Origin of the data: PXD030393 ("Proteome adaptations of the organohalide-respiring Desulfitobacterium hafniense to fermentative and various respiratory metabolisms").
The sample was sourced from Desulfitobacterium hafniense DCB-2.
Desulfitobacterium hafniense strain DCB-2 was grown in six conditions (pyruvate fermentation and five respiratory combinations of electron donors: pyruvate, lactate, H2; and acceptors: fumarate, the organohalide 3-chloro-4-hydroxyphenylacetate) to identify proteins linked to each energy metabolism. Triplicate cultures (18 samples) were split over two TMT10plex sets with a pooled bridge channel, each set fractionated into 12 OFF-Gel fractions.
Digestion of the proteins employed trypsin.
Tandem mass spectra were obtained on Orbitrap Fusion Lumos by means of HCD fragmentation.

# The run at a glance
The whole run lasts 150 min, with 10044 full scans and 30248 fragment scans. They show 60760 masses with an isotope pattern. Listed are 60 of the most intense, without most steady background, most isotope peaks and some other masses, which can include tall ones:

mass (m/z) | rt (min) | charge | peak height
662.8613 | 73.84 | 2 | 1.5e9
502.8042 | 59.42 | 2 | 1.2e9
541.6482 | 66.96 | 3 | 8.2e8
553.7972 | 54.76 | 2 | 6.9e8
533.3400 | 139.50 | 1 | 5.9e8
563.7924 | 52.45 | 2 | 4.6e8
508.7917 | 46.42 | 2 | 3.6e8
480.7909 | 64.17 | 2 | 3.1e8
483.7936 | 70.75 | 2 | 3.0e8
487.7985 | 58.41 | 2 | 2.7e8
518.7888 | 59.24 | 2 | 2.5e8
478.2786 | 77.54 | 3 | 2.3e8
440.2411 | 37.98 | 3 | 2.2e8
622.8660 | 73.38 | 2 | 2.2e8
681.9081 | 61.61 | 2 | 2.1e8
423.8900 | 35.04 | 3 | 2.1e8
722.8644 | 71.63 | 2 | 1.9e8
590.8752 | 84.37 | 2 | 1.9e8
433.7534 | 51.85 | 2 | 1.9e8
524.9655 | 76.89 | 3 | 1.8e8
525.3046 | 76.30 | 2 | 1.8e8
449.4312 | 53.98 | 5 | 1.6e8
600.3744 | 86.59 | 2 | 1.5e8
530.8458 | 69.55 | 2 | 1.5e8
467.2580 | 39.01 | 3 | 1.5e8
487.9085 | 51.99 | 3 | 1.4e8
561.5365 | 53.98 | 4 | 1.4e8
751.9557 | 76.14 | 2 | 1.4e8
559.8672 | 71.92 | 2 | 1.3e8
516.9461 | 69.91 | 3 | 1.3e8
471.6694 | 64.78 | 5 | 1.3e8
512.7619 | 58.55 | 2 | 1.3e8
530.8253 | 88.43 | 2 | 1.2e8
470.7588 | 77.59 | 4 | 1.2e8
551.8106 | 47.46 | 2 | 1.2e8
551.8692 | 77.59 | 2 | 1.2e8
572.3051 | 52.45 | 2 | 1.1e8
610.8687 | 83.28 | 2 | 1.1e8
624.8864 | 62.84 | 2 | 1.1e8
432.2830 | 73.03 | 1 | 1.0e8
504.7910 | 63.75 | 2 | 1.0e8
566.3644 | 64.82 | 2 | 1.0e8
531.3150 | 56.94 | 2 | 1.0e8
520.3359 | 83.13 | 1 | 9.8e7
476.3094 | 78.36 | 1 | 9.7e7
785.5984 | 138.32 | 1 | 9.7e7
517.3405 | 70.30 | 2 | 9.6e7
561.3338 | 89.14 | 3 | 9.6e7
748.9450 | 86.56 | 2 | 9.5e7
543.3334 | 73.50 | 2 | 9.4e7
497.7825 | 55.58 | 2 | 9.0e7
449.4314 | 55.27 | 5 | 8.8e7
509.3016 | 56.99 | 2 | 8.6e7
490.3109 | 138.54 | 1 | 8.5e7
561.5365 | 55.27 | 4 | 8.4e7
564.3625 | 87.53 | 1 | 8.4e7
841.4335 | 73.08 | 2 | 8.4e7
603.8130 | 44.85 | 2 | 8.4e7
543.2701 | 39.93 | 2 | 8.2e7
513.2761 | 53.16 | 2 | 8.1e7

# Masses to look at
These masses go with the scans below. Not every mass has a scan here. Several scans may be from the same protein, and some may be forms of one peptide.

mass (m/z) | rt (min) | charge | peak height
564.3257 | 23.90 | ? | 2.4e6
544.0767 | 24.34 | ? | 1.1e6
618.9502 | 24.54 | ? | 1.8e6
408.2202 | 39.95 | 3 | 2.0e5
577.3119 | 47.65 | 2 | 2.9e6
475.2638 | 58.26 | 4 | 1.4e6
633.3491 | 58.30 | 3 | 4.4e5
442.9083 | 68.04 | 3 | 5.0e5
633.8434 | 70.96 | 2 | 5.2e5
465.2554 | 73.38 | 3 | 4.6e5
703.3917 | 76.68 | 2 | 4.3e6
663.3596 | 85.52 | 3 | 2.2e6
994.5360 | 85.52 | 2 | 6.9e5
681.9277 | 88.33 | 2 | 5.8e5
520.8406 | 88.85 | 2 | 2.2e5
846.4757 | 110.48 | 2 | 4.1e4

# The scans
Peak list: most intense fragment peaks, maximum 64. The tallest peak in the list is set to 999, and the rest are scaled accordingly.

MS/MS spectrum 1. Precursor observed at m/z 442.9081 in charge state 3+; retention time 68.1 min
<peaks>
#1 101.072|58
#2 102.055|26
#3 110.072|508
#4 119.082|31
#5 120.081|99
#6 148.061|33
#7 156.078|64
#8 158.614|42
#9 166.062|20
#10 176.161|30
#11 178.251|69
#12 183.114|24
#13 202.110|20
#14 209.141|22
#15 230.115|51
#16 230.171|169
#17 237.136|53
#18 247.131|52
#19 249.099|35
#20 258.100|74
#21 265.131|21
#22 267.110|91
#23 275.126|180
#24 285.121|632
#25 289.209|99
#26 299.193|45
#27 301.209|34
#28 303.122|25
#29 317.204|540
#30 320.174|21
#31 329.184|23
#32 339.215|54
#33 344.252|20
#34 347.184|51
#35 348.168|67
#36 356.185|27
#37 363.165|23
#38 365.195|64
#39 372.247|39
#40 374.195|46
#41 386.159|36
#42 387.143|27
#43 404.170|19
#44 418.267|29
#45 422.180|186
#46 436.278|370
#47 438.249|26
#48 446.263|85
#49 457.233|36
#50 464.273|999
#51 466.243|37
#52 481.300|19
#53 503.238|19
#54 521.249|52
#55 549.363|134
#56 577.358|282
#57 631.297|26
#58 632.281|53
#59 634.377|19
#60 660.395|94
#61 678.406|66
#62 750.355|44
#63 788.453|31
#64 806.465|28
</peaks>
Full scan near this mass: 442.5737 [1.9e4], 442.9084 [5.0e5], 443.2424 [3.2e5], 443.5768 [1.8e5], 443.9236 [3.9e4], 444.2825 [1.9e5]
Peak labels:
y1+ +Q(+0.98): 148.061
y2+ +H: 285.121
y3+ +H: 422.180
y4+ +V: 521.249
y6+ +TQ: 750.355
b1+ +(+229.16)-S: 317.204
b2+ +F: 464.273
b3+ +L: 577.358
b4+ +T: 678.406
b5+ +Q: 806.465
y2-H2O+: 267.110
y3-H2O+: 404.170
y4-H2O+: 503.238
y5-NH3+: 632.281
b2-H2O+: 446.263
b4-H2O+: 660.395
b5-H2O+: 788.453
a1+: 289.209
a2+: 436.278
a3+: 549.363
int. VH-CO: 209.141
int. TQ: 230.115
int. VH: 237.136
int. HH-CO: 247.131
int. HH: 275.126
int. TQV: 329.184
int. QVH: 365.195
int. VHH: 374.195
int. TQVH: 466.243
Imm-Q: 101.072
Imm-H: 110.072
Imm-F: 120.081
cleaved tag: 230.171
Best hit: (+229.16)-SFLTQVHHQ(+0.98), probability 99%
From: Glutamine amidotransferase of anthranilate synthase (Dhaf_4376, B8FVH9)

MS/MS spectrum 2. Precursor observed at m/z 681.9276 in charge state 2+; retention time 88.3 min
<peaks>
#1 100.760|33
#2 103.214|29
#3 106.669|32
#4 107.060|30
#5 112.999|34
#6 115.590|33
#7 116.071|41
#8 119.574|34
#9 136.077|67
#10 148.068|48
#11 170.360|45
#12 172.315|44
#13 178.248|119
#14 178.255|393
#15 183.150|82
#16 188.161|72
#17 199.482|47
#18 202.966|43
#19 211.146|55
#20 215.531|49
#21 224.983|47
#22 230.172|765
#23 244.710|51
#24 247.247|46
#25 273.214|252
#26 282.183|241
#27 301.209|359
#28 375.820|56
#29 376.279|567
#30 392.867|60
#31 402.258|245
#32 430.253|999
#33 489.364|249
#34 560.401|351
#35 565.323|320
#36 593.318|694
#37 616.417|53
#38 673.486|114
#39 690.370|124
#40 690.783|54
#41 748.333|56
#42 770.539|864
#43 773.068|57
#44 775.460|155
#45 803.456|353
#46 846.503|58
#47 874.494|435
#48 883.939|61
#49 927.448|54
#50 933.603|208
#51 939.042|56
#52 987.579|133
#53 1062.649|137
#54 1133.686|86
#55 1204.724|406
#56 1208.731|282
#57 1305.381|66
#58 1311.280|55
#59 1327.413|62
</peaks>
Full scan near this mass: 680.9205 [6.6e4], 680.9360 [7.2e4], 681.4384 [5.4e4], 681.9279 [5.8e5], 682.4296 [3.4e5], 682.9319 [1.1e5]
Peak labels:
y1+ +K(+229.16): 376.279
y2+ +I: 489.364
y3+ +A: 560.401
y4+ +L: 673.486
y5+ +P: 770.539
y6+ +Y: 933.603
y7+ +E: 1062.649
b1+ +(+229.16)-A: 301.209
b2+ +E: 430.253
b3+ +Y: 593.318
b4+ +P: 690.370
b5+ +L: 803.456
b6+ +A: 874.494
b7+ +I: 987.579
a1+: 273.214
a2+: 402.258
a3+: 565.323
a5+: 775.460
a6+: 846.503
int. PL-CO: 183.150
int. PL: 211.146
int. PLA: 282.183
Imm-Y: 136.077
cleaved tag: 230.172
Best hit: (+229.16)-AEYPLAIK(+229.16), probability 99%
From: NADH dehydrogenase (Quinone) (Dhaf_1397, B8FNS8)

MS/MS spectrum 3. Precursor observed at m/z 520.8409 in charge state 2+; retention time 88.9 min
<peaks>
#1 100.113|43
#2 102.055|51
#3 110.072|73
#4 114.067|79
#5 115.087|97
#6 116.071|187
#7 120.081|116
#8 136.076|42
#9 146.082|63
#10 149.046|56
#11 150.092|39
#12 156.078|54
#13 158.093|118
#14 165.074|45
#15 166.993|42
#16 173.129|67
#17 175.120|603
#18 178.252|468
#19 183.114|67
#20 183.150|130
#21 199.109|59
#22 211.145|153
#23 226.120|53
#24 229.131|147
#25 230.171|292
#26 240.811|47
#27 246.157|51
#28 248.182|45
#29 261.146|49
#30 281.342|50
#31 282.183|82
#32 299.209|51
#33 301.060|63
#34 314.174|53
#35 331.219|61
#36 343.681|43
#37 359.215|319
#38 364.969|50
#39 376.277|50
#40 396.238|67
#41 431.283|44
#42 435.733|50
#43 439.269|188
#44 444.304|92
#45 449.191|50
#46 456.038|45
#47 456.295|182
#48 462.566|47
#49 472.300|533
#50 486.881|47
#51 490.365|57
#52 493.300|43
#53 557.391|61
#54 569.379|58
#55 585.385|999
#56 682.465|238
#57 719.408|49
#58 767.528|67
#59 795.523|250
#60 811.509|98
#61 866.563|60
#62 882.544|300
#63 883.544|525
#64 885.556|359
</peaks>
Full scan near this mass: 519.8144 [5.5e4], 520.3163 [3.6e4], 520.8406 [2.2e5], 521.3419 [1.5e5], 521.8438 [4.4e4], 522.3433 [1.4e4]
Peak labels:
y1+ +R: 175.120
y2+ +A: 246.157
y4+ +PL: 456.295
y5+ +L: 569.379
y6+ +L: 682.465
b1+ +(+229.16)-E: 359.215
b2+ +L: 472.300
b3+ +L: 585.385
b5+ +PL: 795.523
b6+ +A: 866.563
y1-NH3+: 158.093
y2-NH3+: 229.131
y4-NH3+: 439.269
a1+: 331.219
a2+: 444.304
a3+: 557.391
a5+: 767.528
int. LP-CO: 183.150
int. LP: 211.145
int. PLA: 282.183
Imm-E: 102.055
cleaved tag: 230.171
Best hit: (+229.16)-ELLPLAR, probability 95%
From: Hydroxymethylpyrimidine/phosphomethylpyrimidine kinase (Dhaf_2522, B8FUD6)

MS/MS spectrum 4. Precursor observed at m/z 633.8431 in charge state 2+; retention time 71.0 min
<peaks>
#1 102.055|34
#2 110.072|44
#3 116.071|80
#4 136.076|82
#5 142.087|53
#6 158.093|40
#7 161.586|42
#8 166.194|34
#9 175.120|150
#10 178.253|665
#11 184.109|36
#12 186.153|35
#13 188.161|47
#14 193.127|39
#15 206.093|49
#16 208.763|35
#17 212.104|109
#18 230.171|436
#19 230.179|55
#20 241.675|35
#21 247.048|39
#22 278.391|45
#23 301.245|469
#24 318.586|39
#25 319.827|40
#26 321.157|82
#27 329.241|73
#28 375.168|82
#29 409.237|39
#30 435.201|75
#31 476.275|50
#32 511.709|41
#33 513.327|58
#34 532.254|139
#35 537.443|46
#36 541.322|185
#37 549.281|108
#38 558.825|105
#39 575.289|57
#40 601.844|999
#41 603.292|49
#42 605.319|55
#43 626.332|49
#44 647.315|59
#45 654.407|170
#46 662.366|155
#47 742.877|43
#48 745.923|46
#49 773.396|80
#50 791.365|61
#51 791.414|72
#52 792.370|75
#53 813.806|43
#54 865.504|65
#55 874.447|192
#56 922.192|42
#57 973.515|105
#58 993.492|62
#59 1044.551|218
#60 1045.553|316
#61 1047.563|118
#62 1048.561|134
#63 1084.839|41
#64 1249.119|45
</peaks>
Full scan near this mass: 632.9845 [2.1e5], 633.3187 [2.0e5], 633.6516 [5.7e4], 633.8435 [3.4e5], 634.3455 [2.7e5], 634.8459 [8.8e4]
Peak labels:
y1+ +R: 175.120
y4+ +PNY: 549.281
y5+ +L: 662.366
y6+ +E: 791.414
b1+ +(+229.16)-V: 329.241
b2+ +M(+15.99): 476.275
b3+ +E: 605.319
y1-NH3+: 158.093
y2-NH3+: 321.157
y3-NH3+: 435.201
y4-NH3+: 532.254
y6-H2O+: 773.396
y7-CH4SO+: 874.447
b3-CH4SO+: 541.322
b4-CH4SO+: 654.407
b6-CH4SO+: 865.504
a1+: 301.245
precursor-CH4SO++: 601.844
int. PNY: 375.168
Imm-E: 102.055
Imm-Y: 136.076
cleaved tag: 230.171
Best hit: (+229.16)-VM(+15.99)ELPNYR, probability 99%
From: Ferrous iron transport protein B (Dhaf_0292, B8G0U1)

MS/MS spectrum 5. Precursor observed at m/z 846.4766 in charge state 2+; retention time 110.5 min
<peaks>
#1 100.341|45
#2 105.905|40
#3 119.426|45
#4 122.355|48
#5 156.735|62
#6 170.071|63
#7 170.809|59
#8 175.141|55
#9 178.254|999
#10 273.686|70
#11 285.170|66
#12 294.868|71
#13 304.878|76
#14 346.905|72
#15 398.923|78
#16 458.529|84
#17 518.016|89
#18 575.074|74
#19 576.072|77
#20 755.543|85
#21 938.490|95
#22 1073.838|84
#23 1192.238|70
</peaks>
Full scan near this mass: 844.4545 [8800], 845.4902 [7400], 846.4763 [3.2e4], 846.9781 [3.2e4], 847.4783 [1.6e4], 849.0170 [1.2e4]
Peak labels: nothing assigned
Best hit: unassigned

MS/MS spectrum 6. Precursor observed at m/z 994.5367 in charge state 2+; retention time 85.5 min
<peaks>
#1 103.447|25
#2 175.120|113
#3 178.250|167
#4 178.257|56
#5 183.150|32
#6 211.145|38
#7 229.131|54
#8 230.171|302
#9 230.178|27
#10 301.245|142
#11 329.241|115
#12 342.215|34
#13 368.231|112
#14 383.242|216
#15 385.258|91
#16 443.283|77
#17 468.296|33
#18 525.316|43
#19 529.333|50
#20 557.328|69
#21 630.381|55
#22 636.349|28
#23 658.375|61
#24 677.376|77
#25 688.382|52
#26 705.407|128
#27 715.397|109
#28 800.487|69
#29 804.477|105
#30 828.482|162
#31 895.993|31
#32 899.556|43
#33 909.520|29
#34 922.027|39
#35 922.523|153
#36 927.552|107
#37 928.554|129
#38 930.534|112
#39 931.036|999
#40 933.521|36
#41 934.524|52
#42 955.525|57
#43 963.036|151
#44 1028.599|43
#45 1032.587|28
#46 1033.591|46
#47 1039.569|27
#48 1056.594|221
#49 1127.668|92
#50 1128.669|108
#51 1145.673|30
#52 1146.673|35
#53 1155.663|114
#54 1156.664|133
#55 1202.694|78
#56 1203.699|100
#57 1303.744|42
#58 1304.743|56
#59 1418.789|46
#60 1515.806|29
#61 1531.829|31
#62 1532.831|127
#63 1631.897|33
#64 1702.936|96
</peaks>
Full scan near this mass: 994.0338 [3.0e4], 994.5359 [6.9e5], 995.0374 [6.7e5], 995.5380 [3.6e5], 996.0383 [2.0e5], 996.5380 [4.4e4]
Peak labels:
y1+ +R: 175.120
y3+ +PL: 385.258
b1+ +(+229.16)-V: 329.241
b2+ +N: 443.283
b3+ +N: 557.328
b4+ +T: 658.375
b5+ +G: 715.397
b6+ +L: 828.482
b7+ +V: 927.552
b8+ +E: 1056.594
b9+ +V: 1155.663
y3-NH3+: 368.231
y4-CH4SO+: 468.296
y5-CH4SO+: 525.316
b8-NH3+: 1039.569
a1+: 301.245
a3+: 529.333
a4+: 630.381
a6+: 800.487
a7+: 899.556
a8+: 1028.599
a9+: 1127.668
cleaved tag: 230.171
a9+ isotope: 1128.669
b9+ isotope: 1156.664
Best hit: (+229.16)-VNNTGLVEVPM(+15.99)GM(+15.99)PLR, probability 99%
From: NADH dehydrogenase (Quinone) (Dhaf_1397, B8FNS8)

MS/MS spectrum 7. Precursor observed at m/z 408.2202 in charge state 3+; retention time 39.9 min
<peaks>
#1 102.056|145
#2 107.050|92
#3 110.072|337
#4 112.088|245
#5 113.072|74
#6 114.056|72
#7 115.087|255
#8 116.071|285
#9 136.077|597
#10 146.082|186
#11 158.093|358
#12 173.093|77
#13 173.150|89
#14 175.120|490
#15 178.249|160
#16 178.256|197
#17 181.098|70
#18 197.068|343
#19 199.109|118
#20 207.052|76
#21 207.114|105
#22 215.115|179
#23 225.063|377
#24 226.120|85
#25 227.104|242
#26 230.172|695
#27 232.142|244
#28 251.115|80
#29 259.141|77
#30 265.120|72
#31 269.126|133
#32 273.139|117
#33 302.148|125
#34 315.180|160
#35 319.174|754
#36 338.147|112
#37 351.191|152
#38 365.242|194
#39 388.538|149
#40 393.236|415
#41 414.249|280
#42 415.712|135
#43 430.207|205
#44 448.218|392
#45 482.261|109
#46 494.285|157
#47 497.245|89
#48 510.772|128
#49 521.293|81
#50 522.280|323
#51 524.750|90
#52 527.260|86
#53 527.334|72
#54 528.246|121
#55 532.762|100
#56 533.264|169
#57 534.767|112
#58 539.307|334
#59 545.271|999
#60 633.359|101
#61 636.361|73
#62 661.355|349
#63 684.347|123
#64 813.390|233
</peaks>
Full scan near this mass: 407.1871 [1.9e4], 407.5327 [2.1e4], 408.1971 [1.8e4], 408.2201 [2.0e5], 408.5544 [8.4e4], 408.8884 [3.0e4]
Peak labels:
y1+ +R: 175.120
y2+ +G: 232.142
y3+ +S: 319.174
y4+ +Q(+0.98): 448.218
y5+ +P: 545.271
y5++: 273.139
y6++ +R: 351.191
y7++ +E: 415.712
b1+ +(+229.16)-Y: 393.236
b2+ +E: 522.280
y1-NH3+: 158.093
y2-NH3+: 215.115
y3-NH3+: 302.148
y4-H2O+: 430.207
y5-H2O+: 527.260
y5-NH3+: 528.246
y6-NH3+: 684.347
y7-NH3+: 813.390
b3-NH3+: 661.355
a1+: 365.242
a2+: 494.285
int. PQ(+0.98)-CO: 199.109
int. PQ(+0.98): 227.104
Imm-E: 102.056
Imm-R-NH3: 112.088
Imm-Y: 136.077
cleaved tag: 230.172
Best hit: (+229.16)-YERPQ(+0.98)SGR, probability 95%
From: Histidine--tRNA ligase (hisS, B8FQR7)

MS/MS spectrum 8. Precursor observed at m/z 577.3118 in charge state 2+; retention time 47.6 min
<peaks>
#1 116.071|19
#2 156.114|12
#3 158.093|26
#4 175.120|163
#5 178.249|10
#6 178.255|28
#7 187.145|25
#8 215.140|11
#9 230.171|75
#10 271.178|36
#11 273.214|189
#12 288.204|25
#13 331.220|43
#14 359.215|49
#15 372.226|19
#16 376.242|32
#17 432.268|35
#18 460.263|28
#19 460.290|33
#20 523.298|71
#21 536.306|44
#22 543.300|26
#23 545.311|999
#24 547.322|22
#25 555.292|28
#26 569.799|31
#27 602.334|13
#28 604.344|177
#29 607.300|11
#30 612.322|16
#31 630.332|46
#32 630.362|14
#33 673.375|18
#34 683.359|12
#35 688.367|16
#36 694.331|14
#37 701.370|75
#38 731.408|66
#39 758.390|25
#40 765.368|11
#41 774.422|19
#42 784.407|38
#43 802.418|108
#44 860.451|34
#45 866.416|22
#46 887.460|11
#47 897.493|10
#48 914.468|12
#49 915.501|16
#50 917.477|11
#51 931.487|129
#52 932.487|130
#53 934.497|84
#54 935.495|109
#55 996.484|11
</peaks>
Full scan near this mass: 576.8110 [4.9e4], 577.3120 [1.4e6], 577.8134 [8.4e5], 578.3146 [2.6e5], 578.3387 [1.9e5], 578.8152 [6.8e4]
Peak labels:
y1+ +R: 175.120
y2+ +I: 288.204
y4+ +AT: 460.290
y5+ +S: 547.322
b1+ +(+229.16)-E: 359.215
b2+ +T: 460.263
b3+ +M(+15.99): 607.300
b4+ +S: 694.331
b5+ +A: 765.368
b6+ +T: 866.416
y1-NH3+: 158.093
y2-NH3+: 271.178
y3-NH3+: 372.226
y6-CH4SO+: 630.362
y7-CH4SO+: 731.408
b3-CH4SO+: 543.300
b4-CH4SO+: 630.332
b5-CH4SO+: 701.370
b6-CH4SO+: 802.418
b7-CH4SO+: 915.501
a1+: 331.220
a2+: 432.268
precursor-CH4SO++: 545.311
cleaved tag: 230.171
Best hit: (+229.16)-ETM(+15.99)SATIR, probability 99%
From: Peptidoglycan-binding LysM (Dhaf_2152, B8FS48)

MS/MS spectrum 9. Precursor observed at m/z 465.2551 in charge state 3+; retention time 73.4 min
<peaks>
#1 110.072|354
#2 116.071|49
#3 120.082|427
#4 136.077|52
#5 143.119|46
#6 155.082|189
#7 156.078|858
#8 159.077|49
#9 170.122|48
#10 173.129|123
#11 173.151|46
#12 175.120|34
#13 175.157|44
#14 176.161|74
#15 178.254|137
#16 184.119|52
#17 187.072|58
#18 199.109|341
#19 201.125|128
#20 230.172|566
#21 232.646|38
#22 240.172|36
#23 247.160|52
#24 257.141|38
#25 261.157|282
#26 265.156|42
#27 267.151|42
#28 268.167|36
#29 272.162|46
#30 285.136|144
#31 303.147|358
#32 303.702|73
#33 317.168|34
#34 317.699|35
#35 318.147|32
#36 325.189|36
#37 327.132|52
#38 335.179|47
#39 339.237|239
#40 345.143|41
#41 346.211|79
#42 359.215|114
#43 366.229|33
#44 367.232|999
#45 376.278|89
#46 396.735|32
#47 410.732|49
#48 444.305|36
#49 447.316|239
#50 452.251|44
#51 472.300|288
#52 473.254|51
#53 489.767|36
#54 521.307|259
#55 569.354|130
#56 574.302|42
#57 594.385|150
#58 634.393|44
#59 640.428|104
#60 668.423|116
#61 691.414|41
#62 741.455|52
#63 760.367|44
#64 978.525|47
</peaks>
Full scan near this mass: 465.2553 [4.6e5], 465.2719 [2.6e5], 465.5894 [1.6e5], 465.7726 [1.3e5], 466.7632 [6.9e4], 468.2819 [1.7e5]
Peak labels:
y1+ +H: 156.078
y2+ +F: 303.147
y4+ +GI: 473.254
y5+ +T: 574.302
y7+ +GE: 760.367
b1+ +(+229.16)-H: 367.232
b1++: 184.119
b2++ +P: 232.646
b3+ +G: 521.307
b3++: 261.157
b4+ +L: 634.393
b4++: 317.699
b5+ +G: 691.414
b5++: 346.211
b6++ +E: 410.732
b8+ +TG: 978.525
b8++: 489.767
y2-H2O+: 285.136
b7-H2O++: 452.251
a1+: 339.237
int. PG: 155.082
int. TG: 159.077
int. GE: 187.072
int. PGL: 268.167
int. TGI: 272.162
int. PGLG: 325.189
int. GETG: 345.143
Imm-H: 110.072
Imm-F: 120.082
cleaved tag: 230.172
Best hit: (+229.16)-HPGLGETGIFH, probability 99%
From: Ferrous iron transport protein B (Dhaf_0292, B8G0U1)

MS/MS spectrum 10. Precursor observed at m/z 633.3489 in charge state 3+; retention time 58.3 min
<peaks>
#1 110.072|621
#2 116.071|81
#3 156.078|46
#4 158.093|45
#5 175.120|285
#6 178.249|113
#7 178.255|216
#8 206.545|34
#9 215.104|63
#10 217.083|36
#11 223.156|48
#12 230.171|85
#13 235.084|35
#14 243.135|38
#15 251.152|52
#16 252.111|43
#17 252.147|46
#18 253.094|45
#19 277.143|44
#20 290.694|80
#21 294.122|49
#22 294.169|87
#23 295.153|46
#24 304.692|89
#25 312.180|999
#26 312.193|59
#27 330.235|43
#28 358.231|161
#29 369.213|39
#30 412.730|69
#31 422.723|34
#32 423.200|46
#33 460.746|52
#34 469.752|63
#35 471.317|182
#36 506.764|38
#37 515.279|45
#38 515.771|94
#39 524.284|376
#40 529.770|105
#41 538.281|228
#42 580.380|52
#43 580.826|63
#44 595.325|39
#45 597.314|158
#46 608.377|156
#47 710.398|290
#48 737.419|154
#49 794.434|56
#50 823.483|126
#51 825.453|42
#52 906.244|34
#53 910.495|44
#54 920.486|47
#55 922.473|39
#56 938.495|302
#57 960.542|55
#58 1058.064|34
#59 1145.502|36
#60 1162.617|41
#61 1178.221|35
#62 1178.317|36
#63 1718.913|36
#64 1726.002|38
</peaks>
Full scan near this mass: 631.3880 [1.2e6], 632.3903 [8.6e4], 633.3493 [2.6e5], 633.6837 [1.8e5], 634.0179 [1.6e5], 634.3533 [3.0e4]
Peak labels:
y1+ +R: 175.120
y2+ +H: 312.180
y5+ +GID: 597.314
y6+ +L: 710.398
y7+ +L: 823.483
y8+ +H: 960.542
b1+ +(+229.16)-Q: 358.231
b2+ +I: 471.317
b3+ +H: 608.377
b3++: 304.692
b4+ +E: 737.419
b4++: 369.213
b5++ +S: 412.730
b6+ +N: 938.495
b6++: 469.752
b7++ +H: 538.281
y1-NH3+: 158.093
y2-H2O+: 294.169
y2-NH3+: 295.153
b6-H2O+: 920.486
b6-H2O++: 460.746
b7-NH3++: 529.770
a1+: 330.235
a3+: 580.380
a6+: 910.495
int. ES: 217.083
int. IH-CO: 223.156
int. IH: 251.152
int. NH: 252.111
int. DH: 253.094
int. GIDH: 423.200
Imm-H: 110.072
cleaved tag: 230.171
Best hit: (+229.16)-QIHESNHLLGIDHR, probability 99%
From: Chromosome segregation ATPase-like protein (Dhaf_2035, B8FRF7)

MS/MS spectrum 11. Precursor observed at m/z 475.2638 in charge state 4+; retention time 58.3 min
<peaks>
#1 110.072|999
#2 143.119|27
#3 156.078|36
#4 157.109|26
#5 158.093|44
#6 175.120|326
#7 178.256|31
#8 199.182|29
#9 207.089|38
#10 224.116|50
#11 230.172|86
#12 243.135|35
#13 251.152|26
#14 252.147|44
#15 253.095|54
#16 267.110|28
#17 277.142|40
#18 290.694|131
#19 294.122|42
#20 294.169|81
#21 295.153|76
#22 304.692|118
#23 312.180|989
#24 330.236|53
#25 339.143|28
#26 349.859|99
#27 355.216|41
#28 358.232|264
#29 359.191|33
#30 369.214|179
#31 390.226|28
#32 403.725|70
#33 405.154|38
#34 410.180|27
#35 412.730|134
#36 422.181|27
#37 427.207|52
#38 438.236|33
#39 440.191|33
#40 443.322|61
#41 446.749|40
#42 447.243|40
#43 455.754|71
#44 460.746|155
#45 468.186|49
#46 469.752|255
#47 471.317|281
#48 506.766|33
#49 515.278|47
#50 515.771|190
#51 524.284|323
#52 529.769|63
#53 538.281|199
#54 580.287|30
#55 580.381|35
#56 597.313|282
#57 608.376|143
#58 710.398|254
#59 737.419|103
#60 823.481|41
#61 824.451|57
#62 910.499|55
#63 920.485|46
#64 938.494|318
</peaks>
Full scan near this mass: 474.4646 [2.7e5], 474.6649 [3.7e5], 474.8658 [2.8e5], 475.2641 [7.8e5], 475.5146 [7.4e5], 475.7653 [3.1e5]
Same neutral mass as scan 10, at another charge and at about the same time. Recurring here: scan 10's b6+, b6++, b7++, y1+, y2+, y5+, y6+ and y7+.
Peak labels:
y1+ +R: 175.120
y2+ +H: 312.180
y3+ +D: 427.207
y5+ +GI: 597.313
y6+ +L: 710.398
y7+ +L: 823.481
b1+ +(+229.16)-Q: 358.232
b2+ +I: 471.317
b3+ +H: 608.376
b3++: 304.692
b4+ +E: 737.419
b4++: 369.214
b5+ +S: 824.451
b5++: 412.730
b6+ +N: 938.494
b6++: 469.752
b7++ +H: 538.281
b7+++: 359.191
y1-H2O+: 157.109
y1-NH3+: 158.093
y2-H2O+: 294.169
y2-NH3+: 295.153
y3-NH3+: 410.180
y5-NH3+: 580.287
b5-H2O++: 403.725
b6-H2O+: 920.485
b6-H2O++: 460.746
b7-NH3++: 529.769
a1+: 330.236
a2+: 443.322
a3+: 580.381
a6+: 910.499
int. IH: 251.152
int. DH: 253.095
int. HE: 267.110
int. SNH: 339.143
int. HESN: 468.186
Imm-H: 110.072
cleaved tag: 230.172
Best hit: (+229.16)-QIHESNHLLGIDHR, probability 99%
From: Chromosome segregation ATPase-like protein (Dhaf_2035, B8FRF7)

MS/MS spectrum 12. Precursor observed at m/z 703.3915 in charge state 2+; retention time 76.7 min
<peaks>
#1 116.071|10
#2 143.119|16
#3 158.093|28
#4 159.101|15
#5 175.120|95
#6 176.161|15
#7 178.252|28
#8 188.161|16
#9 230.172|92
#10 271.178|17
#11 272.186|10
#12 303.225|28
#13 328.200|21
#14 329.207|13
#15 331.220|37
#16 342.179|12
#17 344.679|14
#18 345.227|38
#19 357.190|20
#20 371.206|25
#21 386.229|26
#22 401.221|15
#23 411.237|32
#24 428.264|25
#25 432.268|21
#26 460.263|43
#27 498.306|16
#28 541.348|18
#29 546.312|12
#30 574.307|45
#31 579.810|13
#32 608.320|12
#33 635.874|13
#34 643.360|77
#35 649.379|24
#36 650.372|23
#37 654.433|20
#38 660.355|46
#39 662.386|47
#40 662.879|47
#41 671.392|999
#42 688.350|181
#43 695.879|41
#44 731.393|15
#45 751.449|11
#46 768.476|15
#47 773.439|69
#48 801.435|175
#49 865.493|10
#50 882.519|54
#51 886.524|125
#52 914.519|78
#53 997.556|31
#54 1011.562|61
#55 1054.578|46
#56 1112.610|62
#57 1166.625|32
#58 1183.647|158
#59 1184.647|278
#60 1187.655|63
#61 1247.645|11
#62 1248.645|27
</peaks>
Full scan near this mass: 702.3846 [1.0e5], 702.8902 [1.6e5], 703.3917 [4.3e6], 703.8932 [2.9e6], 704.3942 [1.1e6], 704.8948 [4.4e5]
Peak labels:
y1+ +R: 175.120
y3+ +GI: 345.227
b1+ +(+229.16)-T: 331.220
b2+ +E: 460.263
b3+ +N: 574.307
b4+ +N: 688.350
b5+ +L: 801.435
b6+ +I: 914.519
y1-NH3+: 158.093
y2-NH3+: 271.178
y3-NH3+: 328.200
y4-CH4SO+: 428.264
y5-CH4SO+: 541.348
y6-CH4SO+: 654.433
y7-CH4SO+: 768.476
y8-CH4SO+: 882.519
y9-CH4SO+: 1011.562
b7-CH4SO+: 997.556
b8-CH4SO+: 1054.578
a1+: 303.225
a2+: 432.268
a3+: 546.312
a4+: 660.355
a5+: 773.439
a6+: 886.524
precursor-CH4SO++: 671.392
int. NNL: 342.179
cleaved tag: 230.172
Best hit: (+229.16)-TENNLIM(+15.99)GIR, probability 99%
From: Glutamine amidotransferase of anthranilate synthase (Dhaf_4376, B8FVH9)

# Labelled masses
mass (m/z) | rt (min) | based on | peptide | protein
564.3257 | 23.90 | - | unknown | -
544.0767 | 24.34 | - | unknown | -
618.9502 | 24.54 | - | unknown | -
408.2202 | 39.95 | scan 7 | (+229.16)-YERPQ(+0.98)SGR | hisS
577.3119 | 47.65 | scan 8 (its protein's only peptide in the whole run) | (+229.16)-ETM(+15.99)SATIR | Peptidoglycan-binding LysM (B8FS48) (rests on one peptide)
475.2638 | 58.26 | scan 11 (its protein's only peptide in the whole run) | (+229.16)-QIHESNHLLGIDHR | Chromosome segregation ATPase-like protein (B8FRF7) (rests on one peptide)
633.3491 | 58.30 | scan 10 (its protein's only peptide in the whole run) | (+229.16)-QIHESNHLLGIDHR | Chromosome segregation ATPase-like protein (B8FRF7) (rests on one peptide)
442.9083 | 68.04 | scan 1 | (+229.16)-SFLTQVHHQ(+0.98) | Glutamine amidotransferase of anthranilate synthase (B8FVH9)
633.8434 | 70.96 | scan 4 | (+229.16)-VM(+15.99)ELPNYR | Ferrous iron transport protein B (B8G0U1)
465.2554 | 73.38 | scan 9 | (+229.16)-HPGLGETGIFH | Ferrous iron transport protein B (B8G0U1)
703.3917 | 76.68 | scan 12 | (+229.16)-TENNLIM(+15.99)GIR | Glutamine amidotransferase of anthranilate synthase (B8FVH9)
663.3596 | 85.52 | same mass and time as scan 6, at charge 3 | (+229.16)-VNNTGLVEVPM(+15.99)GM(+15.99)PLR | NADH dehydrogenase (Quinone) (B8FNS8)
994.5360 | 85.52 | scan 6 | (+229.16)-VNNTGLVEVPM(+15.99)GM(+15.99)PLR | NADH dehydrogenase (Quinone) (B8FNS8)
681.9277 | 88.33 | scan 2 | (+229.16)-AEYPLAIK(+229.16) | NADH dehydrogenase (Quinone) (B8FNS8)
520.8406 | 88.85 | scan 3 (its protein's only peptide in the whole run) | (+229.16)-ELLPLAR | Hydroxymethylpyrimidine/phosphomethylpyrimidine kinase (B8FUD6) (rests on one peptide)
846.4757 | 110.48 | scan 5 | unknown | -

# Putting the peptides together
- Scans 1 and 12: 2 peptides of Glutamine amidotransferase of anthranilate synthase (Dhaf_4376, B8FVH9). These scans cover residues 153-162 and 189-197 of its 197 residues.
- Scans 2 and 6: 2 peptides of NADH dehydrogenase (Quinone) (Dhaf_1397, B8FNS8). These scans cover residues 238-245 and 360-375 of its 597 residues.
- Scans 4 and 9: 2 peptides of Ferrous iron transport protein B (Dhaf_0292, B8G0U1). These scans cover residues 92-102 and 607-614 of its 784 residues.